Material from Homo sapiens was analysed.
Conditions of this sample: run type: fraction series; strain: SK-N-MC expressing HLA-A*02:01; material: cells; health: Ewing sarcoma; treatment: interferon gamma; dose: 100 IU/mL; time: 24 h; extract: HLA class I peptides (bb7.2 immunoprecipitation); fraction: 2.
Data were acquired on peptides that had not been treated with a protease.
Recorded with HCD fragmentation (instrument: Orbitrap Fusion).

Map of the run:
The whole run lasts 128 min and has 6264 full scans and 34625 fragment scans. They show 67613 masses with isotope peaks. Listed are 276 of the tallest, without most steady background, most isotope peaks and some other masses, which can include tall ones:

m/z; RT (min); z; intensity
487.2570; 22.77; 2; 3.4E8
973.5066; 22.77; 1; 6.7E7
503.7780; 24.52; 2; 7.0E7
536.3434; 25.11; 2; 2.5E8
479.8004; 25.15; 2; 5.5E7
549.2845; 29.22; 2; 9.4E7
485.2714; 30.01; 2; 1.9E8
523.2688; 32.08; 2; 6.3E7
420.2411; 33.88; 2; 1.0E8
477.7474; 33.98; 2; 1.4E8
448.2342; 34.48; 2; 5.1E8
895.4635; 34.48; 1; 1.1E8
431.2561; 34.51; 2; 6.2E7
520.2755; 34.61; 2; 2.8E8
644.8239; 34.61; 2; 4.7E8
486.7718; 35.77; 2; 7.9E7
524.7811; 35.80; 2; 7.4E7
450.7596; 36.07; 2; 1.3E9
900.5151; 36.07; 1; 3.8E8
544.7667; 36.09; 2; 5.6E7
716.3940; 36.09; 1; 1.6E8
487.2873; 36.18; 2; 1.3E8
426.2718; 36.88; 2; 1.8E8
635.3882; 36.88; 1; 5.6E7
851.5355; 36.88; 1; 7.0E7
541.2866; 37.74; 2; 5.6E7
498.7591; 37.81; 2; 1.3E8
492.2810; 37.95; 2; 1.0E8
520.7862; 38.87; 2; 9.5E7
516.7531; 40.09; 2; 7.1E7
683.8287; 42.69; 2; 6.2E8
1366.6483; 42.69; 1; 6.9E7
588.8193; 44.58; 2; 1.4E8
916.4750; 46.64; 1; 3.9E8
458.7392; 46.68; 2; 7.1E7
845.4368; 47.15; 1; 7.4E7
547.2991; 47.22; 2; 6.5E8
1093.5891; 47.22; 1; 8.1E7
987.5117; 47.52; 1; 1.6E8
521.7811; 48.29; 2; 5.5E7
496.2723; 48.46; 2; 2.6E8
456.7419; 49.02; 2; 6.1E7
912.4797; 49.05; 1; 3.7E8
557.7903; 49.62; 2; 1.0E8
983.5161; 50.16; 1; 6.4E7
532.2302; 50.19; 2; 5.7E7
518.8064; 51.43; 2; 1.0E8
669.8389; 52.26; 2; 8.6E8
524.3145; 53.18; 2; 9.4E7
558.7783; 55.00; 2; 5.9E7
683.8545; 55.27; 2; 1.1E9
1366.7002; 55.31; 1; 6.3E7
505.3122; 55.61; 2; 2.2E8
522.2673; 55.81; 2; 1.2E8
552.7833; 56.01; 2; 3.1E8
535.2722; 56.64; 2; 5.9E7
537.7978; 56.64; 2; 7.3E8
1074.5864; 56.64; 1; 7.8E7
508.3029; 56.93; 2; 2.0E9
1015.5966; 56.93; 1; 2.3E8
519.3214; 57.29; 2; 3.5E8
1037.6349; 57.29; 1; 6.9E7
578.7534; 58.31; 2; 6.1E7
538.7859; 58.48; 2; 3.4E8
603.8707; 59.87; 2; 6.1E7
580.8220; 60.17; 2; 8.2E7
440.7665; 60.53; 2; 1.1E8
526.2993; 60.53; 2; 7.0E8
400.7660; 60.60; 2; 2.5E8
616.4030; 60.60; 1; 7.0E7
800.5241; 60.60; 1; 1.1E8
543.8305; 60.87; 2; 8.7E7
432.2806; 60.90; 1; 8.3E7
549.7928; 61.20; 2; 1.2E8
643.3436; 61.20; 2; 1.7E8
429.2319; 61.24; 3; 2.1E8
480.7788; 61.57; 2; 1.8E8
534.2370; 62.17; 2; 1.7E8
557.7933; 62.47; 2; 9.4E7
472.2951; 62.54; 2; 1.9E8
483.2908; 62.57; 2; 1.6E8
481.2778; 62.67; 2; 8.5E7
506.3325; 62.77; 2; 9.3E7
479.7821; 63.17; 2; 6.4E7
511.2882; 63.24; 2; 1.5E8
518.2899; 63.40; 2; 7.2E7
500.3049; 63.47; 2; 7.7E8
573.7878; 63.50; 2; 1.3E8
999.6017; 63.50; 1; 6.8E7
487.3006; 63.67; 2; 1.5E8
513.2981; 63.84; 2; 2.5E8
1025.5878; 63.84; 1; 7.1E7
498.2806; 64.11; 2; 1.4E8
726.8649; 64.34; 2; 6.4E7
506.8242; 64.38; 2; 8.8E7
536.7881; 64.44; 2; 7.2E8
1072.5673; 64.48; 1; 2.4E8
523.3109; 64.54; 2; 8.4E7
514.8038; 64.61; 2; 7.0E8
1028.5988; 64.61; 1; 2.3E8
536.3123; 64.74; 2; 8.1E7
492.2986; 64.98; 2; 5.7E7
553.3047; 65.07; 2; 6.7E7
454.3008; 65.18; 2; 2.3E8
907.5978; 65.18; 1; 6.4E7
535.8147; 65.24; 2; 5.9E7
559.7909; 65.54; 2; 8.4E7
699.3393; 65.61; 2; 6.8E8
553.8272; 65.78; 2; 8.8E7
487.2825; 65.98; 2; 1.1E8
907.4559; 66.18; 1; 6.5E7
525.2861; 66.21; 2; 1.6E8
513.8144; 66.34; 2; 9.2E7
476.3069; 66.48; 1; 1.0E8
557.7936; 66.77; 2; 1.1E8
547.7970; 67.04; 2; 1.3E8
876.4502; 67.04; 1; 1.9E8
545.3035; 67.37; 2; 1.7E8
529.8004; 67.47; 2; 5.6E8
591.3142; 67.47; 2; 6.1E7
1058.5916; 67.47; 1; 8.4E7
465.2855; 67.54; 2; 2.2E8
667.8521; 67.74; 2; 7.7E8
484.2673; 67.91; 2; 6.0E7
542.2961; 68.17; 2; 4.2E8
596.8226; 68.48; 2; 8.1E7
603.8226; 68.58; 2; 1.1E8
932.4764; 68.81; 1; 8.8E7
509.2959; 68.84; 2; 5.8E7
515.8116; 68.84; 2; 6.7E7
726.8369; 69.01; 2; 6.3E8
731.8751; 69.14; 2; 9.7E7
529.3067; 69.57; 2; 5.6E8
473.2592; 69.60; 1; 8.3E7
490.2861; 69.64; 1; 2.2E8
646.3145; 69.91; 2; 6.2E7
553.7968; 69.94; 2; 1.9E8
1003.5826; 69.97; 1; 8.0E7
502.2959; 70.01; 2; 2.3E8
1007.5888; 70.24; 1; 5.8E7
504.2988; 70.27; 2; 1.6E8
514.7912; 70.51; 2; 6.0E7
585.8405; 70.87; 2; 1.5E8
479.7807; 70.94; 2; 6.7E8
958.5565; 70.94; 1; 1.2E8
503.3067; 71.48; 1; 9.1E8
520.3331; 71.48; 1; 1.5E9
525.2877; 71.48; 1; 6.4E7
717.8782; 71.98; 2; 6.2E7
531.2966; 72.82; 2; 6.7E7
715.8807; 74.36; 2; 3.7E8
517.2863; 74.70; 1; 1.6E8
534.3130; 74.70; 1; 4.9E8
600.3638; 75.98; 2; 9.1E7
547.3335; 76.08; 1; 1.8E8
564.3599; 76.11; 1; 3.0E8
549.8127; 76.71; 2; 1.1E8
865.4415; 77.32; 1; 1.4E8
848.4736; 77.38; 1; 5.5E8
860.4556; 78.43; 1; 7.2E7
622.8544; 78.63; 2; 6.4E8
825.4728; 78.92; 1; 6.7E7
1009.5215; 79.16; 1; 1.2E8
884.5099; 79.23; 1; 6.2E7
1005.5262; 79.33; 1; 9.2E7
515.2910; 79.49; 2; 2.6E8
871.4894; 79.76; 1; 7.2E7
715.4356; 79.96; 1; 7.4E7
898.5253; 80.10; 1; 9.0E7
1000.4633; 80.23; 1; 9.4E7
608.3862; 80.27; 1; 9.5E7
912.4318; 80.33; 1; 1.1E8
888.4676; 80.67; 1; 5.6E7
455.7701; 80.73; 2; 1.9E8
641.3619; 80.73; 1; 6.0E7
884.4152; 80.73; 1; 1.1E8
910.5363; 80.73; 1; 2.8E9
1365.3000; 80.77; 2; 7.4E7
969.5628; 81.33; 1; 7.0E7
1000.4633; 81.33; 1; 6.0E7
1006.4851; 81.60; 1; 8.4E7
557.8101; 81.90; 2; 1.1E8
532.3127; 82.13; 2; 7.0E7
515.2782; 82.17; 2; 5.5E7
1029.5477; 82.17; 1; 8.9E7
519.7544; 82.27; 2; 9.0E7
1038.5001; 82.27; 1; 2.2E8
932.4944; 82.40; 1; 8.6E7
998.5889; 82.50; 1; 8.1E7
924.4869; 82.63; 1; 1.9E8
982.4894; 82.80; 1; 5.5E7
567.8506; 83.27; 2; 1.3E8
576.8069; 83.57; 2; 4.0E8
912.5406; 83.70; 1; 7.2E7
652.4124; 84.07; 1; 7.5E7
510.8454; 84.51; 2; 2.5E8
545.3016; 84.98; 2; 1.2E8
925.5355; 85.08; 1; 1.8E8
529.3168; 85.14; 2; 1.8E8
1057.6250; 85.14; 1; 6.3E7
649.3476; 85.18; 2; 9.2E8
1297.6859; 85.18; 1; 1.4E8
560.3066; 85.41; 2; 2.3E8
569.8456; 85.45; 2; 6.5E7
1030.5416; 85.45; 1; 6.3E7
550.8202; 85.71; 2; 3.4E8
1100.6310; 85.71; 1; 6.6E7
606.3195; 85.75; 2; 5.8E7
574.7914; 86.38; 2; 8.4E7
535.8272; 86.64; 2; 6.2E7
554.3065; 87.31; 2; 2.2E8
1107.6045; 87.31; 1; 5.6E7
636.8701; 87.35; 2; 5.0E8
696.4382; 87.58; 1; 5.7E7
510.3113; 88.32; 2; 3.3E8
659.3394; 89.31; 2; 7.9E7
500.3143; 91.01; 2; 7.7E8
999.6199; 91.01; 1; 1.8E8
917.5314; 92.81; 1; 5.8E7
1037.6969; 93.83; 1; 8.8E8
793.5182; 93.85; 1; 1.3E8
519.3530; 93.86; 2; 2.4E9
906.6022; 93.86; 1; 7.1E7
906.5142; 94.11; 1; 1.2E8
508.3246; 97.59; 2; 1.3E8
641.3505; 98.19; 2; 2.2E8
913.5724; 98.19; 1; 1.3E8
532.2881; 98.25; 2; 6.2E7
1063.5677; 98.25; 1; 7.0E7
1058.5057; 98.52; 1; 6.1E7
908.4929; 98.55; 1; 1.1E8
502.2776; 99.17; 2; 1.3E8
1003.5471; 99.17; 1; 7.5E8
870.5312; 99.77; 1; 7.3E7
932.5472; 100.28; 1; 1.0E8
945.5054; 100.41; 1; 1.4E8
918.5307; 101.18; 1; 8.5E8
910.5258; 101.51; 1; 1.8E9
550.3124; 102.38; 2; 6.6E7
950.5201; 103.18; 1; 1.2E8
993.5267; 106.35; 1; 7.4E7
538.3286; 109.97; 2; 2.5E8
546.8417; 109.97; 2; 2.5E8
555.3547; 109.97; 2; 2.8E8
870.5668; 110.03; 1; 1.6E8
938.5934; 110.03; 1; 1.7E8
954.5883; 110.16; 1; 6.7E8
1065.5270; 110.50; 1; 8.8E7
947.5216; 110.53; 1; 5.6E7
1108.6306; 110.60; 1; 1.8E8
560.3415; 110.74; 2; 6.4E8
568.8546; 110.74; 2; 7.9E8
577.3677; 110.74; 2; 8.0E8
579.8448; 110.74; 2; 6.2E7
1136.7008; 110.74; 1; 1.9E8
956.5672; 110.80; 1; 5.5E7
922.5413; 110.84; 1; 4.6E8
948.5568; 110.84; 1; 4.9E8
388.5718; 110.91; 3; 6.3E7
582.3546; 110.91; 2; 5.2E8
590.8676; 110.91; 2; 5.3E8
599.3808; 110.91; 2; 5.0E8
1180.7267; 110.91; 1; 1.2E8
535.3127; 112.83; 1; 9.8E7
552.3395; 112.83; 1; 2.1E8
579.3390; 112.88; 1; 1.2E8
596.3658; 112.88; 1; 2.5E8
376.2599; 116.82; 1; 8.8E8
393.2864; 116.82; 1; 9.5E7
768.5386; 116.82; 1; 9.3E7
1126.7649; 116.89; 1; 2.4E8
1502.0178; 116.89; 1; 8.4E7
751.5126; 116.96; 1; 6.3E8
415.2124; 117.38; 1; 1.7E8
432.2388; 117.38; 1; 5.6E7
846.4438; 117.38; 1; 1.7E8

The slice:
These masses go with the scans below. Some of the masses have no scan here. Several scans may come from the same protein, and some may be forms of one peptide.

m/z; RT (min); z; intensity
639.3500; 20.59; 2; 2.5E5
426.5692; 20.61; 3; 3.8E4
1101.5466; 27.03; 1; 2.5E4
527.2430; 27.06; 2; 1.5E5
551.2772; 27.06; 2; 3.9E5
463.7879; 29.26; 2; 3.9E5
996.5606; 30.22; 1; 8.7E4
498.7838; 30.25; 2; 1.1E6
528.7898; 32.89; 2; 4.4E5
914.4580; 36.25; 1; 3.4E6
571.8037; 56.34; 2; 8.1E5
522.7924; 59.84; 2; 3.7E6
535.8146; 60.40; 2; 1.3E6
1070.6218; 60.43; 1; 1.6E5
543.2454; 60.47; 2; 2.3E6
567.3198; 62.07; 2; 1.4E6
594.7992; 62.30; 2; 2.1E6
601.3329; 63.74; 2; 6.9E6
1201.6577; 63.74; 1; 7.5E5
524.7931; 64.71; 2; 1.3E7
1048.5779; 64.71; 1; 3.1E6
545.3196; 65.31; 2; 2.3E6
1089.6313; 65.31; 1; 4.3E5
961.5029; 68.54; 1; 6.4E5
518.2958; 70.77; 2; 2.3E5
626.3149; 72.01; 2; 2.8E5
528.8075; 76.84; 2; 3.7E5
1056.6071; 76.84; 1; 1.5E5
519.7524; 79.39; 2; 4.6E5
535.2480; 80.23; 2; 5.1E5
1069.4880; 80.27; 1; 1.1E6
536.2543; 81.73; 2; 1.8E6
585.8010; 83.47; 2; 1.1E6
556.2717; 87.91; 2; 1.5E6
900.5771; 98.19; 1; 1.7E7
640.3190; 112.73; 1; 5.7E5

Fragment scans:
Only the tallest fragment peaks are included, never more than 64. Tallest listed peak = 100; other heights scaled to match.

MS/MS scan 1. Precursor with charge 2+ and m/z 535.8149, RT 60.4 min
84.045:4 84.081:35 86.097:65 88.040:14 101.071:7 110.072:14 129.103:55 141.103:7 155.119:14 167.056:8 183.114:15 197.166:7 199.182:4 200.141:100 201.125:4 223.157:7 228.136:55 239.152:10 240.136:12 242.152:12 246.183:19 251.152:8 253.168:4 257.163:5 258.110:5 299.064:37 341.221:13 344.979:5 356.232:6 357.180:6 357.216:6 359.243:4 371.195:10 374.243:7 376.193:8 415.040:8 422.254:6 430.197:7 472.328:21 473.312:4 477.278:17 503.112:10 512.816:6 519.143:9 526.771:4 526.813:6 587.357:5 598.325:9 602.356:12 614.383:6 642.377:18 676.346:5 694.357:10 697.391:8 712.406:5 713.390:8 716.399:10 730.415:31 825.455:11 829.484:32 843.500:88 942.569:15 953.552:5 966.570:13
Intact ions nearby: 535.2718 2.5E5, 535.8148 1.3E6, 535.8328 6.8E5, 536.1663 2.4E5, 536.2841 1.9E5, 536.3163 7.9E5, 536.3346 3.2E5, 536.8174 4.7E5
Sequence: NIIQEVQKV
Estimated probability: 0.99
Assignments: 84.05 E-H2O immonium | 84.08 K-NH3 immonium | 86.10 L/I immonium | 101.07 Q immonium | 200.14 a2 | 228.14 b2 | 242.15 int IQ | 246.18 y2 | 257.16 int QK | 258.11 int QE | 341.22 b3 | 356.23 y3-H2O | 357.18 int QEV | 357.22 y3-NH3 | 371.20 int IQE | 374.24 y3 | 422.25 y7^2 | 473.31 y4 | 477.28 b8^2 | 526.81 parent-H2O^2 | 598.33 b5 | 602.36 y5 | 697.39 b6 | 712.41 y6-H2O | 713.39 y6-NH3 | 730.42 y6 | 825.46 b7 | 843.50 y7 | 953.55 b8

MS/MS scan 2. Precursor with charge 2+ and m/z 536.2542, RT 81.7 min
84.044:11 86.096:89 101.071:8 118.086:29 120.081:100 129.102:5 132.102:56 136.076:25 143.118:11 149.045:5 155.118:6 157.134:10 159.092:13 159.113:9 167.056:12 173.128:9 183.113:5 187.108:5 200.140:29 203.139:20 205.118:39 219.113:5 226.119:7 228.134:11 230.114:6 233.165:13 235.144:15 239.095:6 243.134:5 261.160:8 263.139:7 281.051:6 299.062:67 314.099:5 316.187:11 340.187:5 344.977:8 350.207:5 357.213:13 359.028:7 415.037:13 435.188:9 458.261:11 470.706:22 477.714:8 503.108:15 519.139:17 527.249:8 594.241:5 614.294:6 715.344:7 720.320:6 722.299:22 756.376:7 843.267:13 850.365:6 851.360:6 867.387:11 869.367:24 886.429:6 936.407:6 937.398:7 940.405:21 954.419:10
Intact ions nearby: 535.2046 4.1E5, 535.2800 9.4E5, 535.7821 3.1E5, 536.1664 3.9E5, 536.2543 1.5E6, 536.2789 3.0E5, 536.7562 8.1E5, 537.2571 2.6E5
Sequence: FLEENSFSV
Estimated probability: 0.75
Runners-up: LNSEYDFAL - 0.05; LDKEM(ox)SFSV - 0.05
The evidence is split between these peptides.
Assignments for the leading candidate: 84.04 E-H2O immonium | 86.10 L/I immonium | 118.09 y1 | 120.08 F immonium | 187.11 y2-H2O | 205.12 y2 | 233.17 a2 | 261.16 b2 | 527.25 parent-H2O^2 | 720.32 b6 | 850.37 b7-NH3 | 867.39 b7 | 936.41 b8-H2O | 937.40 b8-NH3 | 954.42 b8

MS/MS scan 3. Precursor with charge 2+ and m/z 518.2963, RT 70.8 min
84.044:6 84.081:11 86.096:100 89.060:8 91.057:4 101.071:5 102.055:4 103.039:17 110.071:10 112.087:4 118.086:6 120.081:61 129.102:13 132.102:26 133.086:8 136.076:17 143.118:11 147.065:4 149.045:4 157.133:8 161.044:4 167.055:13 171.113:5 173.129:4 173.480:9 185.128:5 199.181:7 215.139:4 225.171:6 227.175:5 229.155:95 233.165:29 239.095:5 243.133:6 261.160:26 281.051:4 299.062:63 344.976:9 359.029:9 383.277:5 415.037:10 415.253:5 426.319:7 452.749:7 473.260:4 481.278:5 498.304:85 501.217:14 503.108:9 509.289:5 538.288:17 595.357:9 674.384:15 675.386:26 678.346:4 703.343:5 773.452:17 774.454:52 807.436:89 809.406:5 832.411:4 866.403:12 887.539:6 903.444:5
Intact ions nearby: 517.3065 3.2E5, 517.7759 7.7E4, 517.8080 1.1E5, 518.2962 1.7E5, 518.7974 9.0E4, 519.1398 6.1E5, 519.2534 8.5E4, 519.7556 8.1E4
Sequence: RLLDPPDPL
Estimated probability: 0.99
Assignments: 86.10 L/I immonium | 112.09 R-NH3 immonium | 132.10 y1 | 199.18 int LL-CO | 227.18 int LL | 229.16 y2 | 383.28 b3 | 452.75 b8^2 | 481.28 b4-NH3 | 498.30 b4 | 509.29 parent-H2O^2 | 538.29 y5 | 595.36 b5 | 675.39 b6-NH3 | 807.44 b7

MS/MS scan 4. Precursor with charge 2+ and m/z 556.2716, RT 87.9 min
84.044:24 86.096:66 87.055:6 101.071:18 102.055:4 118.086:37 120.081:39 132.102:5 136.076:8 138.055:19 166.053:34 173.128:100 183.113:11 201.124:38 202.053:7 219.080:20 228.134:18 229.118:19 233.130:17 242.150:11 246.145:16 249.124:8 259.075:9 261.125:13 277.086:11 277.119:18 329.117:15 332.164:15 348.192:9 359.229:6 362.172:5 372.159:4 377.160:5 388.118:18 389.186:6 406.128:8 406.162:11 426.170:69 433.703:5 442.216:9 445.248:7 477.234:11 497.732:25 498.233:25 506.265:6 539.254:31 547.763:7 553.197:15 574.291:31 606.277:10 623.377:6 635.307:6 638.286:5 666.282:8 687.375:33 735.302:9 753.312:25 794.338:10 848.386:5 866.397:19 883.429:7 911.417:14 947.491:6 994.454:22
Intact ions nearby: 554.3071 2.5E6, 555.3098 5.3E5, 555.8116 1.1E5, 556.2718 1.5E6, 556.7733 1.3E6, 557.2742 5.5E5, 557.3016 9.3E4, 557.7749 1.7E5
Sequence: SLFEEM(ox)LQV
Estimated probability: 0.99
Assignments: 84.04 E-H2O immonium | 86.10 L/I immonium | 101.07 Q immonium | 102.06 E immonium | 118.09 y1 | 120.08 F immonium | 173.13 a2 | 183.11 b2-H2O | 201.12 b2 | 228.13 y2-H2O | 229.12 y2-NH3 | 233.13 int M(ox)L-CO | 242.15 int LQ | 246.15 y2 | 249.12 int FE-CO | 259.08 int EM(ox)-H2O | 261.13 int M(ox)L | 277.09 int EM(ox) | 277.12 int FE | 348.19 b3 | 359.23 y3 | 388.12 int EEM(ox)-H2O | 389.19 int M(ox)LQ | 406.13 int EEM(ox) | 406.16 int FEE | 477.23 b4 | 506.27 y4 | 547.76 parent-NH3^2 | 553.20 int FEEM(ox) | 606.28 b5 | 635.31 y5 | 735.30 b6-H2O | 753.31 b6 | 848.39 b7-H2O | 866.40 b7 | 911.42 y7 | 994.45 b8

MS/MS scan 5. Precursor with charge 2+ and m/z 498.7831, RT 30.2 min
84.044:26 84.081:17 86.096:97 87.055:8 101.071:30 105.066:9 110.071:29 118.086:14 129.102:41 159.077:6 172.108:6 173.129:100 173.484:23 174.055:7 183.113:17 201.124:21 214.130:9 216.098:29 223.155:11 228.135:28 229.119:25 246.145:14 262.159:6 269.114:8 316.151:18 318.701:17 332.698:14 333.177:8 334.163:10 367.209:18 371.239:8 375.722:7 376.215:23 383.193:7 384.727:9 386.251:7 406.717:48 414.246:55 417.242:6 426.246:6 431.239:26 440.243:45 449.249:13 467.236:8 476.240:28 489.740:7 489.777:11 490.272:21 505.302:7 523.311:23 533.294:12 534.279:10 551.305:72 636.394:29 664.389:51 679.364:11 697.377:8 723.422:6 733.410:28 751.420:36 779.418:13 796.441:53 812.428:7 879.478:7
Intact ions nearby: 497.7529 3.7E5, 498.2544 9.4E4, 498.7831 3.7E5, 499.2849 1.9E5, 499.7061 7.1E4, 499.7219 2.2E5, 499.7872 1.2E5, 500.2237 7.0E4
Sequence: SLGRHISQV
Estimated probability: 0.99
Assignments: 84.04 Q-NH3 immonium | 86.10 L/I immonium | 101.07 Q immonium | 110.07 H immonium | 118.09 y1 | 173.13 a2 | 183.11 b2-H2O | 201.12 b2 | 214.13 int GR | 216.10 int SQ | 228.14 y2-H2O | 229.12 y2-NH3 | 246.15 y2 | 316.15 y3-NH3 | 332.70 b6^2 | 333.18 y3 | 367.21 b7-H2O^2 | 376.22 b7^2 | 386.25 a4 | 414.25 b4 | 431.24 b8-H2O^2 | 440.24 b8^2 | 489.78 parent-H2O^2 | 490.27 parent-NH3^2 | 523.31 a5 | 533.29 b5-H2O | 534.28 b5-NH3 | 551.31 b5 | 636.39 a6 | 664.39 b6 | 723.42 a7 | 733.41 b7-H2O | 751.42 b7 | 779.42 y7-NH3 | 796.44 y7 | 879.48 b8

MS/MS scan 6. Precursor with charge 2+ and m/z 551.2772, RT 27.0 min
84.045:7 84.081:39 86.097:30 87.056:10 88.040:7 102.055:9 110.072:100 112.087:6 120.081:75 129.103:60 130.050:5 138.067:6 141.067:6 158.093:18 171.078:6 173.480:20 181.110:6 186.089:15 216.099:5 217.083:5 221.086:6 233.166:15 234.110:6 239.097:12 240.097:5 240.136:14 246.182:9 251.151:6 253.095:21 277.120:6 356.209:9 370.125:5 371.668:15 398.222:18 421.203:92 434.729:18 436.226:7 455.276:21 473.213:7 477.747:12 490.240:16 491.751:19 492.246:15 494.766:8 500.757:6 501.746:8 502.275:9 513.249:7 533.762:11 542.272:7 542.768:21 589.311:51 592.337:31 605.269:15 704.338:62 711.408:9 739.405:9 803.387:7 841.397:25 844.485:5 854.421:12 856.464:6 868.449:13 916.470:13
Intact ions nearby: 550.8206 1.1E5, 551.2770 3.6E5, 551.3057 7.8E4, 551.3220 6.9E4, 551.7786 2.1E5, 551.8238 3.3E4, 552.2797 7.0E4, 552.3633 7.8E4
Sequence: NAIRHFENT
Estimated probability: 0.99
Assignments: 84.05 E-H2O immonium | 86.10 L/I immonium | 87.06 a1 | 102.06 y1-H2O | 110.07 H immonium | 112.09 R-NH3 immonium | 120.08 F immonium | 158.09 a2 | 186.09 b2 | 216.10 y2-H2O | 217.08 y2-NH3 | 234.11 y2 | 434.73 b7^2 | 455.28 b4 | 491.75 b8^2 | 542.27 parent-H2O^2 | 542.77 parent-NH3^2 | 592.34 b5 | 711.41 a6 | 739.41 b6 | 803.39 y6 | 868.45 b7 | 916.47 y7

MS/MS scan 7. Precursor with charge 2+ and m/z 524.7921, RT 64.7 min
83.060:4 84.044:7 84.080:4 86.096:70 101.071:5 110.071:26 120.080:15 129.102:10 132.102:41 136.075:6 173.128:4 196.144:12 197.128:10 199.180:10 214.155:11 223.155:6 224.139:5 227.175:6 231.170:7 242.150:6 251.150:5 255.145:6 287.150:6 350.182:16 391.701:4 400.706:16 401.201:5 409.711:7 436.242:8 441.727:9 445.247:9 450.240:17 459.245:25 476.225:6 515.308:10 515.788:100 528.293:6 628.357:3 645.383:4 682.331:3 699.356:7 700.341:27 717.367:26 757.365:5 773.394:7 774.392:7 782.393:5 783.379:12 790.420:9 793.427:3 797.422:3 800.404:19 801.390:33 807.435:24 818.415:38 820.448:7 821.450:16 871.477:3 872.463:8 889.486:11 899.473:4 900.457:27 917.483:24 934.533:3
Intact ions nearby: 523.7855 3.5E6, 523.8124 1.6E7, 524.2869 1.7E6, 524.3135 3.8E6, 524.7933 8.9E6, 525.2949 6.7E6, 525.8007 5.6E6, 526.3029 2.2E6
Sequence: QLFRGDTVL
Estimated probability: 0.99
Assignments: 84.04 Q-NH3 immonium | 86.10 L/I immonium | 101.07 a1 | 120.08 F immonium | 132.10 y1 | 214.16 a2 | 224.14 b2-H2O | 231.17 y2 | 242.15 b2 | 350.18 b6-H2O^2 | 400.71 b7-H2O^2 | 401.20 b7-NH3^2 | 409.71 b7^2 | 450.24 b8-H2O^2 | 459.25 b8^2 | 476.23 int FRGD | 515.79 parent-H2O^2 | 528.29 b4-NH3 | 699.36 b6-H2O | 700.34 b6-NH3 | 717.37 b6 | 790.42 a7 | 800.40 b7-H2O | 801.39 b7-NH3 | 807.44 y7 | 818.42 b7 | 889.49 a8 | 899.47 b8-H2O | 900.46 b8-NH3 | 917.48 b8

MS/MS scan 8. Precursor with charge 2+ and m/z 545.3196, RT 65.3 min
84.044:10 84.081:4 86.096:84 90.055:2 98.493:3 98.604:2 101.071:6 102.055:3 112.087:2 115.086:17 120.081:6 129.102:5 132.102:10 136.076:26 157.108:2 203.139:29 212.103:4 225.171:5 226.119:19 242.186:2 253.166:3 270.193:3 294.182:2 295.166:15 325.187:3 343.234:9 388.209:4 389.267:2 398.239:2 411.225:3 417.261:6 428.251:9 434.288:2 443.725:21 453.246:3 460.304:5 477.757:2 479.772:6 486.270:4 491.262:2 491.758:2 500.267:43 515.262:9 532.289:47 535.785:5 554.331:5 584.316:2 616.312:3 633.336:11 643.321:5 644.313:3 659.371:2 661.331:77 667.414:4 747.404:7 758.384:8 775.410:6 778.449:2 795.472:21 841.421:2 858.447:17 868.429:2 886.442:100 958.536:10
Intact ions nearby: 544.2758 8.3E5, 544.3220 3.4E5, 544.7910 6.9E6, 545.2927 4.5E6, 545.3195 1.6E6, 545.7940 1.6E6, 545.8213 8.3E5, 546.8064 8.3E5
Sequence: KLTPNLQYI
Estimated probability: 0.99
Assignments: 84.04 Q-NH3 immonium | 84.08 K-NH3 immonium | 86.10 L/I immonium | 101.07 Q immonium | 132.10 y1 | 136.08 Y immonium | 242.19 b2 | 295.17 y2 | 325.19 int PNL | 343.23 b3 | 398.24 b7^2 | 453.25 int PNLQ | 479.77 b8^2 | 554.33 b5 | 616.31 int PNLQY | 667.41 b6 | 747.40 y6 | 778.45 b7-NH3 | 795.47 b7 | 958.54 b8
Likely also present: RLFDEPQLA, 2+, precursor 544.79. Ions: 90.06 y1 | 203.14 y2 | 270.19 b2 | 417.26 b3 | 428.25 y4 | 532.29 b4 | 661.33 b5 | 758.38 b6 | 886.44 b7

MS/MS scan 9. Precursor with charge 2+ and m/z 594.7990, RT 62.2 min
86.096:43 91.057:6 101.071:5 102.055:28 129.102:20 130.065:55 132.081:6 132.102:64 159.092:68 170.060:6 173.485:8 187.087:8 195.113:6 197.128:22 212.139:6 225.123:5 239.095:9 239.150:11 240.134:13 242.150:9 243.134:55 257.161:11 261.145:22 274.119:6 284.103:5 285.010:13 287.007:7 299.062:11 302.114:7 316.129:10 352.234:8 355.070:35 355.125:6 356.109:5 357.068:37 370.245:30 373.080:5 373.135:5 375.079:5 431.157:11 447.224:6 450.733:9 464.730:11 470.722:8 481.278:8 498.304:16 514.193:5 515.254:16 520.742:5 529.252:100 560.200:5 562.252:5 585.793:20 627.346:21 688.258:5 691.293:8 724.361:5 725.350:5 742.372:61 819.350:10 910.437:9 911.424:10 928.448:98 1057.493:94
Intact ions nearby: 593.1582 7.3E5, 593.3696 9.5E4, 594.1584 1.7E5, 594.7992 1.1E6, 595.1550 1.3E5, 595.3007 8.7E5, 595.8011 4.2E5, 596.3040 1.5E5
Sequence: KQIQEDWEL
Estimated probability: 0.99
Assignments: 86.10 L/I immonium | 101.07 Q immonium | 102.06 E immonium | 132.10 y1 | 159.09 W immonium | 239.15 b2-H2O | 240.13 b2-NH3 | 242.15 int QI | 243.13 y2-H2O | 257.16 b2 | 261.15 y2 | 274.12 int DW-CO | 302.11 int DW | 316.13 int WE | 352.23 b3-H2O | 355.13 int QED-H2O | 370.25 b3 | 373.14 int QED | 431.16 int EDW | 447.22 y3 | 464.73 b7^2 | 481.28 b4-NH3 | 498.30 b4 | 520.74 b8-NH3^2 | 529.25 b8^2 | 560.20 int EDWE | 562.25 y4 | 585.79 parent-H2O^2 | 627.35 b5 | 691.29 y5 | 724.36 b6-H2O | 725.35 b6-NH3 | 742.37 b6 | 819.35 y6 | 910.44 b7-H2O | 911.42 b7-NH3 | 928.45 b7 | 1057.49 b8

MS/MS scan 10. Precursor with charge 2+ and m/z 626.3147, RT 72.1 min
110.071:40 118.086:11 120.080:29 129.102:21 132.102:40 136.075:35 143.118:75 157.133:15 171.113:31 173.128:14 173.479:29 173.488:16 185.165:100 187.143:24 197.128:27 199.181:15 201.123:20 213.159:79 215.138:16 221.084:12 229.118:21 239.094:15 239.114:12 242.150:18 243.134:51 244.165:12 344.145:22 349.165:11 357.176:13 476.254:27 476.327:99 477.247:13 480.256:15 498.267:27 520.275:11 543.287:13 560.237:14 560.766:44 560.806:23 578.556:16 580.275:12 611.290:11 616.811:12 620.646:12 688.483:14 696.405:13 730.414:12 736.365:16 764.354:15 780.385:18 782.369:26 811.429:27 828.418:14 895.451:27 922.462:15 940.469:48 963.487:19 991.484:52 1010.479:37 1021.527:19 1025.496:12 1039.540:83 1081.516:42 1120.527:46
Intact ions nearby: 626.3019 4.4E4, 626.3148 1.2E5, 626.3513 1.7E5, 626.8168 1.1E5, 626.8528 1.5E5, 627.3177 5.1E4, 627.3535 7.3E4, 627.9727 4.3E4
Sequence: GLADIRDSYEL
Estimated probability: 0.99
Assignments: 132.10 y1 | 136.08 Y immonium | 143.12 a2 | 171.11 b2 | 242.15 b3 | 243.13 y2-H2O | 357.18 b4 | 560.77 b10^2 | 764.35 y6-H2O | 782.37 y6 | 828.42 b8 | 895.45 y7 | 963.49 a9 | 991.48 b9 | 1010.48 y8 | 1081.52 y9 | 1120.53 b10
Likely also present: VLVEDVVHTQL, 2+, precursor 626.35. Ions: 213.16 b2 | 498.27 y4 | 696.41 y6 | 811.43 y7 | 940.47 y8 | 1039.54 y9

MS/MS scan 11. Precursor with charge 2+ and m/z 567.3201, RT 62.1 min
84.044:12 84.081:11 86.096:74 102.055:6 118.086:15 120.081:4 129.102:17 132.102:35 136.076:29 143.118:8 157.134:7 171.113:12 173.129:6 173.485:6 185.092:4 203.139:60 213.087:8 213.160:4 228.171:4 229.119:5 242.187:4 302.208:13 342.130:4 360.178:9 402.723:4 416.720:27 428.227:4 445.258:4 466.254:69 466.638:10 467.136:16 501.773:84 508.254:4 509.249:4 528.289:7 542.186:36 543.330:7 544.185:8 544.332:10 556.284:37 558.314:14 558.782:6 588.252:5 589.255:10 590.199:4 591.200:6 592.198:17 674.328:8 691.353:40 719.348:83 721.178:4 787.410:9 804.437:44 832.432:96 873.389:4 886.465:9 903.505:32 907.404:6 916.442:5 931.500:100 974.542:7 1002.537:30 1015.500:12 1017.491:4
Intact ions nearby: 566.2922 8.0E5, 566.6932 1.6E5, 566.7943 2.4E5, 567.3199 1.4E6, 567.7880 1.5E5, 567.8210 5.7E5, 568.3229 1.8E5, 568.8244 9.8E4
Sequence: RPSSQYIVAL
Estimated probability: 0.95
Assignments: 84.04 Q-NH3 immonium | 86.10 L/I immonium | 132.10 y1 | 136.08 Y immonium | 143.12 int VA-CO | 171.11 int VA | 185.09 int PS | 203.14 y2 | 213.16 int IV | 302.21 y3 | 360.18 b6^2 | 416.72 b7^2 | 428.23 b4 | 466.25 b8^2 | 501.77 b9^2 | 528.29 a5 | 556.28 b5 | 558.31 parent-H2O^2 | 691.35 a6 | 719.35 b6 | 804.44 a7 | 832.43 b7 | 903.51 a8 | 931.50 b8 | 974.54 a9 | 1002.54 b9

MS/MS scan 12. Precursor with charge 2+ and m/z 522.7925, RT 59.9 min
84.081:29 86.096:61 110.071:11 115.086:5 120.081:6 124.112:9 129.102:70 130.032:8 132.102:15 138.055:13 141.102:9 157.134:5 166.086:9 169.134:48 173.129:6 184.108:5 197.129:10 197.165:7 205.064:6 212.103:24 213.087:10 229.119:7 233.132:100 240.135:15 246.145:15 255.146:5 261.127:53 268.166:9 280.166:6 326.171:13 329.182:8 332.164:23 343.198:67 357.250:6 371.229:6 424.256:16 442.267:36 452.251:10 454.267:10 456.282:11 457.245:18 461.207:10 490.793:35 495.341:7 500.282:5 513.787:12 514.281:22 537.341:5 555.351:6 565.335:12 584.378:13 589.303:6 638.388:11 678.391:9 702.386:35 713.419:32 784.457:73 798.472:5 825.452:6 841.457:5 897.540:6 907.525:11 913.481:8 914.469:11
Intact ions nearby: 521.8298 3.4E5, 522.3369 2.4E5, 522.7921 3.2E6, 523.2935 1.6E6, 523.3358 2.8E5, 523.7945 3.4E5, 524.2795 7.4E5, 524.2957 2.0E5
Sequence: M(ox)LAEKLPNL
Estimated probability: 0.99
Assignments: 84.08 K-NH3 immonium | 86.10 L/I immonium | 132.10 y1 | 184.11 int PN-CO | 197.13 b2-CH4SO | 212.10 int PN | 229.12 y2-NH3 | 233.13 a2 | 246.15 y2 | 261.13 b2 | 268.17 b3-CH4SO | 326.17 y3-NH3 | 329.18 int AEK | 332.16 b3 | 343.20 y3 | 371.23 int EKL | 442.27 int LAEK | 456.28 y4 | 457.25 b8^2 | 461.21 b4 | 490.79 parent-CH4SO^2 | 513.79 parent-H2O^2 | 514.28 parent-NH3^2 | 584.38 y5 | 589.30 b5 | 638.39 b6-CH4SO | 702.39 b6 | 713.42 y6 | 784.46 y7 | 897.54 y8 | 913.48 b8

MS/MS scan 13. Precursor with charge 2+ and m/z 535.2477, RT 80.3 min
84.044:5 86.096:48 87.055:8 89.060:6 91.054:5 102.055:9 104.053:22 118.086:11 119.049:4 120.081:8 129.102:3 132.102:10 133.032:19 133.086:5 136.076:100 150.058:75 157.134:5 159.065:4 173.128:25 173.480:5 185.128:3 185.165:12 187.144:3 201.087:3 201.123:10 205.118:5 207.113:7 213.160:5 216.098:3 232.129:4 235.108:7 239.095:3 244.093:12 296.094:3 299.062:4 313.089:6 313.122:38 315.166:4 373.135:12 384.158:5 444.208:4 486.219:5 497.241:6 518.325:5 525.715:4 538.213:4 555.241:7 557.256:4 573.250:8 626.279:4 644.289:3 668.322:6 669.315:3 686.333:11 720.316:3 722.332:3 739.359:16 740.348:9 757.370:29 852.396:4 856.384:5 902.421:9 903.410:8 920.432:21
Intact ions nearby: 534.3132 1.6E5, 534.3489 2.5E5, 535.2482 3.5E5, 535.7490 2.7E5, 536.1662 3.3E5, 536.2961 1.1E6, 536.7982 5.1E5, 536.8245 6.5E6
Sequence: SLNEELAYM
Estimated probability: 0.99
Assignments: 84.04 E-H2O immonium | 86.10 L/I immonium | 87.06 N immonium | 102.06 E immonium | 104.05 M immonium | 136.08 Y immonium | 150.06 y1 | 157.13 int LA-CO | 173.13 a2 | 185.13 int LA | 201.12 b2 | 207.11 int AY-CO | 216.10 int NE-CO | 235.11 int AY | 244.09 int NE | 313.12 y2 | 315.17 b3 | 373.14 int NEE | 384.16 y3 | 444.21 b4 | 486.22 int LNEE | 497.24 y4 | 555.24 b5-H2O | 573.25 b5 | 626.28 y5 | 668.32 b6-H2O | 669.32 b6-NH3 | 686.33 b6 | 739.36 b7-H2O | 740.35 b7-NH3 | 757.37 b7 | 902.42 b8-H2O | 903.41 b8-NH3 | 920.43 b8

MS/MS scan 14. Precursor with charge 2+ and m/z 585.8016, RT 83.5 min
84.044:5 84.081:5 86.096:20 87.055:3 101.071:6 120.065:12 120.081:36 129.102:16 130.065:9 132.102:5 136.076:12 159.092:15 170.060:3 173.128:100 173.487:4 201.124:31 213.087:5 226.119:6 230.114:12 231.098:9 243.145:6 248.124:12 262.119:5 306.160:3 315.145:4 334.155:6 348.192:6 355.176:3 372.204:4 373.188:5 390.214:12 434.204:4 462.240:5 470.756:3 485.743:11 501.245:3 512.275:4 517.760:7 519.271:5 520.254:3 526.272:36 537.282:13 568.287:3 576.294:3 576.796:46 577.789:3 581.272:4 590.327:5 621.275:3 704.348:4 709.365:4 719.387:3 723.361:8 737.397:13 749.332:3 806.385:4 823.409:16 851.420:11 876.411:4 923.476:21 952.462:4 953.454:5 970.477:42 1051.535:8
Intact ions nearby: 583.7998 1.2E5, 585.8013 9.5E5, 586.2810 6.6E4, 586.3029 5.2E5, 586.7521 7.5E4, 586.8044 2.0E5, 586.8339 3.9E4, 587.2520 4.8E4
Sequence: SLFNKFWQT
Estimated probability: 0.99
Assignments: 84.04 Q-NH3 immonium | 84.08 K-NH3 immonium | 86.10 L/I immonium | 87.06 N immonium | 101.07 Q immonium | 120.07 y1 | 120.08 F immonium | 159.09 W immonium | 173.13 a2 | 201.12 b2 | 230.11 y2-H2O | 231.10 y2-NH3 | 243.15 int NK | 248.12 y2 | 262.12 int FN | 306.16 int FW-CO | 315.15 int WQ | 334.16 int FW | 348.19 b3 | 390.21 int FNK | 434.20 y3 | 485.74 y7^2 | 517.76 b8-NH3^2 | 526.27 b8^2 | 537.28 int FNKF | 576.29 int NKFW | 576.80 parent-H2O^2 | 581.27 y4 | 590.33 b5 | 709.37 y5 | 719.39 b6-H2O | 737.40 b6 | 806.39 y6-NH3 | 823.41 y6 | 923.48 b7 | 952.46 y7-H2O | 953.45 y7-NH3 | 970.48 y7 | 1051.54 b8

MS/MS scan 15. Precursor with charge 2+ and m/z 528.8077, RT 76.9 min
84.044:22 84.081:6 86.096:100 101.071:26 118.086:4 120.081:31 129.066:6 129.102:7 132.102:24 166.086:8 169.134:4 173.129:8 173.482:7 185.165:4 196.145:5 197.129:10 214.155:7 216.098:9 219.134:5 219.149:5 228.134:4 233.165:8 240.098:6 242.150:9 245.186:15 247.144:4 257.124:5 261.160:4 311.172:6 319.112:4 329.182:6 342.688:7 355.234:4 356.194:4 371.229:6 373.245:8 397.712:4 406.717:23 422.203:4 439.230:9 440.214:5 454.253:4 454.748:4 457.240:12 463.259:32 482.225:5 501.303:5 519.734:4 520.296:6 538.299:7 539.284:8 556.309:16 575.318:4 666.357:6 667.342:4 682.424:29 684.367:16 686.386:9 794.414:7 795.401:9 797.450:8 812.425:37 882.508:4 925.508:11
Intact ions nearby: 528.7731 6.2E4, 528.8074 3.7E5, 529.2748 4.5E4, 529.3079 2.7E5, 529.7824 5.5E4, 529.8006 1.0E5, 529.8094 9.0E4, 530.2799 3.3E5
Sequence: QLSQVQQLI
Estimated probability: 0.99
Assignments: 84.04 Q-NH3 immonium | 86.10 L/I immonium | 101.07 a1 | 132.10 y1 | 214.16 a2 | 216.10 int SQ | 228.13 int QV | 242.15 b2 | 245.19 y2 | 257.12 int QQ | 311.17 b3-H2O | 329.18 b3 | 355.23 y3-H2O | 356.19 int QVQ | 373.25 y3 | 439.23 b4-H2O | 440.21 b4-NH3 | 457.24 b4 | 501.30 y4 | 520.30 parent-NH3^2 | 538.30 b5-H2O | 539.28 b5-NH3 | 556.31 b5 | 666.36 b6-H2O | 667.34 b6-NH3 | 684.37 b6 | 794.41 b7-H2O | 795.40 b7-NH3 | 797.45 y7-H2O | 812.43 b7 | 925.51 b8

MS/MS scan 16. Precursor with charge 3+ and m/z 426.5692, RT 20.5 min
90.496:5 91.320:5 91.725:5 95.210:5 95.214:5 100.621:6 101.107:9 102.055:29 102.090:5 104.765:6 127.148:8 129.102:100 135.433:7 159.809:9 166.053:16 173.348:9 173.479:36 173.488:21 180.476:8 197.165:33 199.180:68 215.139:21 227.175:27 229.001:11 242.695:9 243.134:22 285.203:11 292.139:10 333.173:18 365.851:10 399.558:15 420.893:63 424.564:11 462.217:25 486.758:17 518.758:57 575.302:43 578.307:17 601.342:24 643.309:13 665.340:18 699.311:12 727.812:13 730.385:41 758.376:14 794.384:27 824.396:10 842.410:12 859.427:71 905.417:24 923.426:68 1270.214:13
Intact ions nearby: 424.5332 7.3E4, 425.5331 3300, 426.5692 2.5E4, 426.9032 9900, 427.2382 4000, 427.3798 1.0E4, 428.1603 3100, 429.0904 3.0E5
Sequence: KLIEESQRKM(ox)
Estimated probability: 0.99
Assignments: 101.11 a1 | 102.06 E immonium | 166.05 y1 | 333.17 y5^2 | 420.89 parent-NH3^3 | 462.22 y7^2 | 486.76 y8-CH4SO^2 | 518.76 y8^2 | 575.30 y9^2 | 578.31 y4 | 601.34 y5-CH4SO | 665.34 y5 | 730.39 y6-CH4SO | 794.38 y6 | 859.43 y7-CH4SO | 905.42 y7-H2O | 923.43 y7

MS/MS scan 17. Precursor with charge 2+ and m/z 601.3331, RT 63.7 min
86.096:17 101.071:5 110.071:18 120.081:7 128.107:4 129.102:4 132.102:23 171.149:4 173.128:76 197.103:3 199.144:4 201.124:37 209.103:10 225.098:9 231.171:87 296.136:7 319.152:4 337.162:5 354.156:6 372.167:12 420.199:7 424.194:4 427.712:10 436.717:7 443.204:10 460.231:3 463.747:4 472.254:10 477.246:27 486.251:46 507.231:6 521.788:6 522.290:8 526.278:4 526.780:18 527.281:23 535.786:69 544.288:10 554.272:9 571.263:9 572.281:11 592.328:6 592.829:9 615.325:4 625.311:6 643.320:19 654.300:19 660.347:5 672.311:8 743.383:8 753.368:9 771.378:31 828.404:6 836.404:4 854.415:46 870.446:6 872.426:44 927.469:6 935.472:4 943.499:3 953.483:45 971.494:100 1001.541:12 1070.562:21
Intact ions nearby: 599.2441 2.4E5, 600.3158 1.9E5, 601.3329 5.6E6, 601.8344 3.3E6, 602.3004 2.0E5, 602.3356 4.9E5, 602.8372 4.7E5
Sequence: TVFSHAQTVVL
Estimated probability: 0.99
Assignments: 86.10 L/I immonium | 101.07 Q immonium | 110.07 H immonium | 120.08 F immonium | 132.10 y1 | 171.15 int VV-CO | 173.13 a2 | 197.10 int SH-CO | 199.14 int VV | 201.12 b2 | 209.10 int HA | 225.10 int SH | 231.17 y2 | 296.14 int SHA | 337.16 int HAQ | 354.16 int FSH-H2O | 372.17 int FSH | 424.19 int SHAQ | 427.71 b8-H2O^2 | 436.72 b8^2 | 443.20 int FSHA | 477.25 b9-H2O^2 | 486.25 b9^2 | 526.78 b10-H2O^2 | 527.28 b10-H2O^2 iso1 | 535.79 b10^2 | 544.29 a5 | 554.27 b5-H2O | 572.28 b5 | 592.33 parent-H2O^2 | 592.83 parent-H2O^2 iso1 | 615.33 a6 | 625.31 b6-H2O | 643.32 b6 | 743.38 a7 | 753.37 b7-H2O | 771.38 b7 | 854.42 b8-H2O | 872.43 b8 | 943.50 a9 | 953.48 b9-H2O | 971.49 b9 | 1001.54 y9 | 1070.56 b10

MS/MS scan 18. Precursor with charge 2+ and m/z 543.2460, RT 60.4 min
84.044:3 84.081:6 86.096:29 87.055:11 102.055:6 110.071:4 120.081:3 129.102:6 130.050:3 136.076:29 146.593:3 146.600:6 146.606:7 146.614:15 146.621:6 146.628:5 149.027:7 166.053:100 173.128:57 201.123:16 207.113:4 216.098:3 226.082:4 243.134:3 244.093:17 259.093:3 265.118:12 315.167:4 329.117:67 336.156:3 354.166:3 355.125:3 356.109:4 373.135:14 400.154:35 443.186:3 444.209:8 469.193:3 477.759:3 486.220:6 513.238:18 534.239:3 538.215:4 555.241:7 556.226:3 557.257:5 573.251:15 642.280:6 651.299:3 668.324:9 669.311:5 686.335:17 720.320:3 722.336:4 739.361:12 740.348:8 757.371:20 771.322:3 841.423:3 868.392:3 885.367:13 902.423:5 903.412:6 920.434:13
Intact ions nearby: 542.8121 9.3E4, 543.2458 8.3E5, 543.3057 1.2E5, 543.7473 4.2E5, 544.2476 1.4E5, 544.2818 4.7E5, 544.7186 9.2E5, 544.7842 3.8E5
Against scan 13, this peptide measures about 16.00 Da heavier. Shared peaks include scan 13's b2, b3, b4, b5, b6, b7 and b8. Shifted by that mass: that scan's y1 to 166.05, y2 to 329.12, y3 to 400.15, y4 to 513.24, y5 to 642.28.
Sequence: SLNEELAYM(ox)
Estimated probability: 0.99
Assignments: 84.04 E-H2O immonium | 86.10 L/I immonium | 87.06 N immonium | 102.06 E immonium | 136.08 Y immonium | 166.05 y1 | 173.13 a2 | 201.12 b2 | 216.10 int NE-CO | 226.08 int NE-H2O | 243.13 int EL | 244.09 int NE | 259.09 int EE | 265.12 y2-CH4SO | 315.17 b3 | 329.12 y2 | 336.16 y3-CH4SO | 355.13 int NEE-H2O | 373.14 int NEE | 400.15 y3 | 444.21 b4 | 486.22 int LNEE | 513.24 y4 | 534.24 parent-H2O^2 | 555.24 b5-H2O | 556.23 b5-NH3 | 573.25 b5 | 642.28 y5 | 668.32 b6-H2O | 669.31 b6-NH3 | 686.34 b6 | 739.36 b7-H2O | 740.35 b7-NH3 | 757.37 b7 | 771.32 y6 | 885.37 y7 | 902.42 b8-H2O | 903.41 b8-NH3 | 920.43 b8

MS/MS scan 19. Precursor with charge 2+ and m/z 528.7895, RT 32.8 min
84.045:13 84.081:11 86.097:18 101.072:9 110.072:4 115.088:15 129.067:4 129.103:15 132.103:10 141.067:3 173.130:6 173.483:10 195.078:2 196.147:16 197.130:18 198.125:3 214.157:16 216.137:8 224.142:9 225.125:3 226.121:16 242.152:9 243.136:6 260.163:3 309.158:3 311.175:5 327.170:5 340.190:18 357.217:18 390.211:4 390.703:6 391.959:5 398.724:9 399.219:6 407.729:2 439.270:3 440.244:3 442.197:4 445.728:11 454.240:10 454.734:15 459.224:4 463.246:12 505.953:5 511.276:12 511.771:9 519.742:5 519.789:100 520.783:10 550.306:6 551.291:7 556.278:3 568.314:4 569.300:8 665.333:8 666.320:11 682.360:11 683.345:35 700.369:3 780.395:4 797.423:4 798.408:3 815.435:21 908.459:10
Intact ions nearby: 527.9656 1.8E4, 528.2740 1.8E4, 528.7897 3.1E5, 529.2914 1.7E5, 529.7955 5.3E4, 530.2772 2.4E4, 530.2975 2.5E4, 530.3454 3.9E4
Sequence: QLSKENPQL
Estimated probability: 0.99
Assignments: 84.05 E-H2O immonium | 84.08 K-NH3 immonium | 86.10 L/I immonium | 101.07 a1 | 132.10 y1 | 198.13 int PQ-CO | 214.16 a2 | 216.14 int SK | 224.14 b2-H2O | 225.13 b2-NH3 | 226.12 int PQ | 242.15 b2 | 243.14 y2-NH3 | 260.16 y2 | 311.18 b3-H2O | 340.19 y3-NH3 | 357.22 y3 | 390.21 b7-H2O^2 | 390.70 b7-NH3^2 | 399.22 b7^2 | 439.27 b4-H2O | 454.24 b8-H2O^2 | 454.73 b8-NH3^2 | 459.22 int SKEN | 463.25 b8^2 | 519.79 parent-H2O^2 | 568.31 b5-H2O | 569.30 b5-NH3 | 682.36 b6-H2O | 683.35 b6-NH3 | 700.37 b6 | 780.40 b7-NH3 | 797.42 b7 | 798.41 y7-NH3 | 815.44 y7 | 908.46 b8-NH3

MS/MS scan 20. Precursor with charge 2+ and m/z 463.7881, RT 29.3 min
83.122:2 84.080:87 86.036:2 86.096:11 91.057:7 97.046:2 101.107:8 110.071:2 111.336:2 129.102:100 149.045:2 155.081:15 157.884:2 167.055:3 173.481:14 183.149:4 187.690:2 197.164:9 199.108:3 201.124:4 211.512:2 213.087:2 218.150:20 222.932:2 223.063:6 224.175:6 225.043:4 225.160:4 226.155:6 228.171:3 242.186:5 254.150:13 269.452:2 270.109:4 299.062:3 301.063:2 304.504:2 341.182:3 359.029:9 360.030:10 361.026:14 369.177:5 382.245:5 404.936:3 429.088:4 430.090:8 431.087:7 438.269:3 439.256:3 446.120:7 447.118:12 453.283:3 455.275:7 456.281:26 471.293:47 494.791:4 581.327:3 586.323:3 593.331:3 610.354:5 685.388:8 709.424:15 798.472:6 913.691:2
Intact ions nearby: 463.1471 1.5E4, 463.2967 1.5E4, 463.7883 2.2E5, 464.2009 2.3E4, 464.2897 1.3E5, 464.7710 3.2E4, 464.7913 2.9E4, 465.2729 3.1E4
Sequence: KLVDPGVKA
Estimated probability: 0.99
Assignments: 84.08 K-NH3 immonium | 86.10 L/I immonium | 101.11 a1 | 201.12 y2-NH3 | 218.15 y2 | 224.18 b2-H2O | 225.16 b2-NH3 | 242.19 b2 | 254.15 int PGV | 270.11 int DPG | 369.18 int VDPG | 382.25 int PGVK | 438.27 b4-H2O | 439.26 b4-NH3 | 455.28 parent-NH3^2 | 456.28 b4 | 471.29 y5 | 586.32 y6 | 593.33 b6-NH3 | 610.35 b6 | 685.39 y7 | 709.42 b7 | 798.47 y8

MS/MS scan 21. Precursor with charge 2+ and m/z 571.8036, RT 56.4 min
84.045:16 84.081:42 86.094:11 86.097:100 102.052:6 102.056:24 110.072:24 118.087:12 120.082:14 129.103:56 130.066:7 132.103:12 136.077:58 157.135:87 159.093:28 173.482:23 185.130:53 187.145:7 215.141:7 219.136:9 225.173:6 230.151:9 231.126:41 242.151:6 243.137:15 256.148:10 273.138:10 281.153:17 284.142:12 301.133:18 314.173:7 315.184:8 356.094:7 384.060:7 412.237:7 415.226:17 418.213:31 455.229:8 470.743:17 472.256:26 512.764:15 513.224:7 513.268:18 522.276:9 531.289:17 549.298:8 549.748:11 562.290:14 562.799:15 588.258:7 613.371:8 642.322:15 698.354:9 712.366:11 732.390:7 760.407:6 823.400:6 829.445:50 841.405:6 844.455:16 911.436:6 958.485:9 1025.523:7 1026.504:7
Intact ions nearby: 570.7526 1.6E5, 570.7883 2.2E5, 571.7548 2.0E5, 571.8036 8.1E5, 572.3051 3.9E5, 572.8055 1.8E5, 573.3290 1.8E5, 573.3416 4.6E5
Sequence: ALEPWKHYV
Estimated probability: 0.99
Assignments: 84.05 E-H2O immonium | 84.08 K-NH3 immonium | 86.10 L/I immonium | 102.06 E immonium | 110.07 H immonium | 118.09 y1 | 136.08 Y immonium | 157.14 a2 | 159.09 W immonium | 185.13 b2 | 215.14 int LE-CO | 243.14 int LE | 256.15 int PW-CO | 273.14 int HY-CO | 281.15 y2 | 284.14 int PW | 301.13 int HY | 314.17 b3 | 315.18 int WK | 412.24 int PWK | 415.23 y6^2 | 418.21 y3 | 470.74 y7-H2O^2 | 513.27 b8^2 | 549.30 int PWKH | 562.80 parent-H2O^2 | 712.37 int PWKHY | 732.39 y5 | 829.45 y6 | 844.46 b7-H2O | 958.49 y7 | 1025.52 b8

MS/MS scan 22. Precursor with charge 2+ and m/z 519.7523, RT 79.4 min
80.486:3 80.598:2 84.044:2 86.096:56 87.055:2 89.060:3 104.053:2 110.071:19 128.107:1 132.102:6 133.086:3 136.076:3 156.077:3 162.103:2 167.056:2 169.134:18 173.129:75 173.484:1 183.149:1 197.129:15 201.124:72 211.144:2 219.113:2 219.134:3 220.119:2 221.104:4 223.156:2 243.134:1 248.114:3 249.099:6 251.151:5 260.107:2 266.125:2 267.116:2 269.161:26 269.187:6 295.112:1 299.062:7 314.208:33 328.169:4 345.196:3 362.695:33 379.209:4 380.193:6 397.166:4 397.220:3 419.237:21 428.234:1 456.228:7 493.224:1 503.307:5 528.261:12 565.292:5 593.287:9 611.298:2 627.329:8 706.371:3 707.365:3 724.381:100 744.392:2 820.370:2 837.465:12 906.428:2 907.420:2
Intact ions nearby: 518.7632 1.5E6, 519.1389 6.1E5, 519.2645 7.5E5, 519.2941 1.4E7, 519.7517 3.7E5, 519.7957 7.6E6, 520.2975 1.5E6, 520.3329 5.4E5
Sequence: YMPPPYASL
Estimated probability: 0.80
Assignments: 86.10 L/I immonium | 104.05 M immonium | 132.10 y1 | 136.08 Y immonium | 201.12 y2-H2O | 219.13 y2 | 267.12 a2 | 295.11 b2 | 744.39 y7 | 820.37 b7

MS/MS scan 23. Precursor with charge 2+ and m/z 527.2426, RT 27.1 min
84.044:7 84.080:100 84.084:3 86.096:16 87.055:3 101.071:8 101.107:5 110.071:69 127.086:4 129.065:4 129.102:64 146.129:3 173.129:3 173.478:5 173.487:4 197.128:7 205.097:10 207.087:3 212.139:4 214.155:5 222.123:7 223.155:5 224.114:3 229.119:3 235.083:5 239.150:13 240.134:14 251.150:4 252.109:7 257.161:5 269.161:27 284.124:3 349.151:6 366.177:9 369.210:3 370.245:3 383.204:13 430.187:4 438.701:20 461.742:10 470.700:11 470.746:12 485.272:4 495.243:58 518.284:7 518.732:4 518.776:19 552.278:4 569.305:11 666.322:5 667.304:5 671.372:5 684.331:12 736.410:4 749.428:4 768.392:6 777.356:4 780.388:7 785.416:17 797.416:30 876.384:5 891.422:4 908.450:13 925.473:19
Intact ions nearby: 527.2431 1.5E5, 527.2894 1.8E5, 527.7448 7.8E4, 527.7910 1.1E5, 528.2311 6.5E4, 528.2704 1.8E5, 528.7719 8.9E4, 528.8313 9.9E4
Sequence: unidentified
A peptide near this m/z would explain some peaks: KQIDSVNHI, 2+, precursor 527.29. Ions: 257.16 b2 | 269.16 y2 | 370.25 b3 | 383.20 y3 | 485.27 b4 | 569.31 y5 | 671.37 b6 | 684.33 y6 | 785.42 b7 | 797.42 y7 | 925.47 y8

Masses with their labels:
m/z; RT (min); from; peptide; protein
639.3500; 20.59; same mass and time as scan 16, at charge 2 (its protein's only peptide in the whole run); KLIEESQRKM(ox); PNN (rests on one peptide)
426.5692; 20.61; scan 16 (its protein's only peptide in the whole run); KLIEESQRKM(ox); PNN (rests on one peptide)
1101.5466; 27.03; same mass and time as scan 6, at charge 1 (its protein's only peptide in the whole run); NAIRHFENT; ITM2C (rests on one peptide)
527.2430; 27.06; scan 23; unassigned; -
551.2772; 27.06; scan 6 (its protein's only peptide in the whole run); NAIRHFENT; ITM2C (rests on one peptide)
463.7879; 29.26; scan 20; KLVDPGVKA; SRP54
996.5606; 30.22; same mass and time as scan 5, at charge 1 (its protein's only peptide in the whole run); SLGRHISQV; GIT2 (rests on one peptide)
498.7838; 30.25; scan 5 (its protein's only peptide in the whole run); SLGRHISQV; GIT2 (rests on one peptide)
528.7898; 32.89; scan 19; QLSKENPQL; POGLUT3
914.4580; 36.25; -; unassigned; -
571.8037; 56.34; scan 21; ALEPWKHYV; POGLUT3
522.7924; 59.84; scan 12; M(ox)LAEKLPNL; ANP32B
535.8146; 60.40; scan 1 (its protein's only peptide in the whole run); NIIQEVQKV; ABCA5 (rests on one peptide)
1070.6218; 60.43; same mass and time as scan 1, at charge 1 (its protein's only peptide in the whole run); NIIQEVQKV; ABCA5 (rests on one peptide)
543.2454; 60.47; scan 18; SLNEELAYM(ox); KRT12 (or a close relative), a contaminant
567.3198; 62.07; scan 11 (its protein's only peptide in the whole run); RPSSQYIVAL; SLC7A5 (or a close relative) (rests on one peptide)
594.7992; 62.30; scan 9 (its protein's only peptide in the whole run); KQIQEDWEL; RABGEF1 (rests on one peptide)
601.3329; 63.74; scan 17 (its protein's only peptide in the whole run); TVFSHAQTVVL; RPS27 (or a close relative) (rests on one peptide)
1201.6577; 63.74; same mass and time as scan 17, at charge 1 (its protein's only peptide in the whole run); TVFSHAQTVVL; RPS27 (or a close relative) (rests on one peptide)
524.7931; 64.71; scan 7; QLFRGDTVL; VCP
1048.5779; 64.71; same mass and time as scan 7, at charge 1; QLFRGDTVL; VCP
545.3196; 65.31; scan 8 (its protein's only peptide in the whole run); KLTPNLQYI; CHM (rests on one peptide)
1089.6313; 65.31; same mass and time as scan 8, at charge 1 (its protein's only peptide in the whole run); KLTPNLQYI; CHM (rests on one peptide)
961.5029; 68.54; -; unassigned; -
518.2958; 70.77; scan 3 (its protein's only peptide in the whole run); RLLDPPDPL; DAPK1 (rests on one peptide)
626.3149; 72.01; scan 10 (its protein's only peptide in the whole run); GLADIRDSYEL; NAGS (rests on one peptide)
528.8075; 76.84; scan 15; QLSQVQQLI; KRT12 (or a close relative), a contaminant
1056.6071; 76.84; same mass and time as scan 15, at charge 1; QLSQVQQLI; KRT12 (or a close relative), a contaminant
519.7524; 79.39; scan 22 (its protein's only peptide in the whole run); YMPPPYASL (uncertain); RNF111, if the peptide is right (rests on one peptide)
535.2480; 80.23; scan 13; SLNEELAYM; KRT12 (or a close relative), a contaminant
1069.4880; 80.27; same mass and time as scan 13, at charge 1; SLNEELAYM; KRT12 (or a close relative), a contaminant
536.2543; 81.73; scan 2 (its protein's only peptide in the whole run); FLEENSFSV (uncertain); PHF8, if the peptide is right (rests on one peptide)
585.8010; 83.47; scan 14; SLFNKFWQT; UBA6
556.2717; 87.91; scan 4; SLFEEM(ox)LQV; SRP54
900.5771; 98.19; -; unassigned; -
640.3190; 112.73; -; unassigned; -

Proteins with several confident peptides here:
- Scans 4 and 20: 2 peptides of Signal recognition particle subunit SRP54 (SRP54, P61011). These scans cover residues 85-93 and 200-208 of its 504 residues.
- Scans 13, 15 and 18: 2 peptides of Keratin, type I cytoskeletal 12 (KRT12, Q99456), a common contaminant. These scans cover residues 255-263 and 383-391 of its 494 residues. 1 of the peptides could also come from a close relative.
- Scans 19 and 21: 2 peptides of Protein O-glucosyltransferase 3 (POGLUT3, Q7Z4H8). These scans cover residues 327-335 and 406-414 of its 507 residues.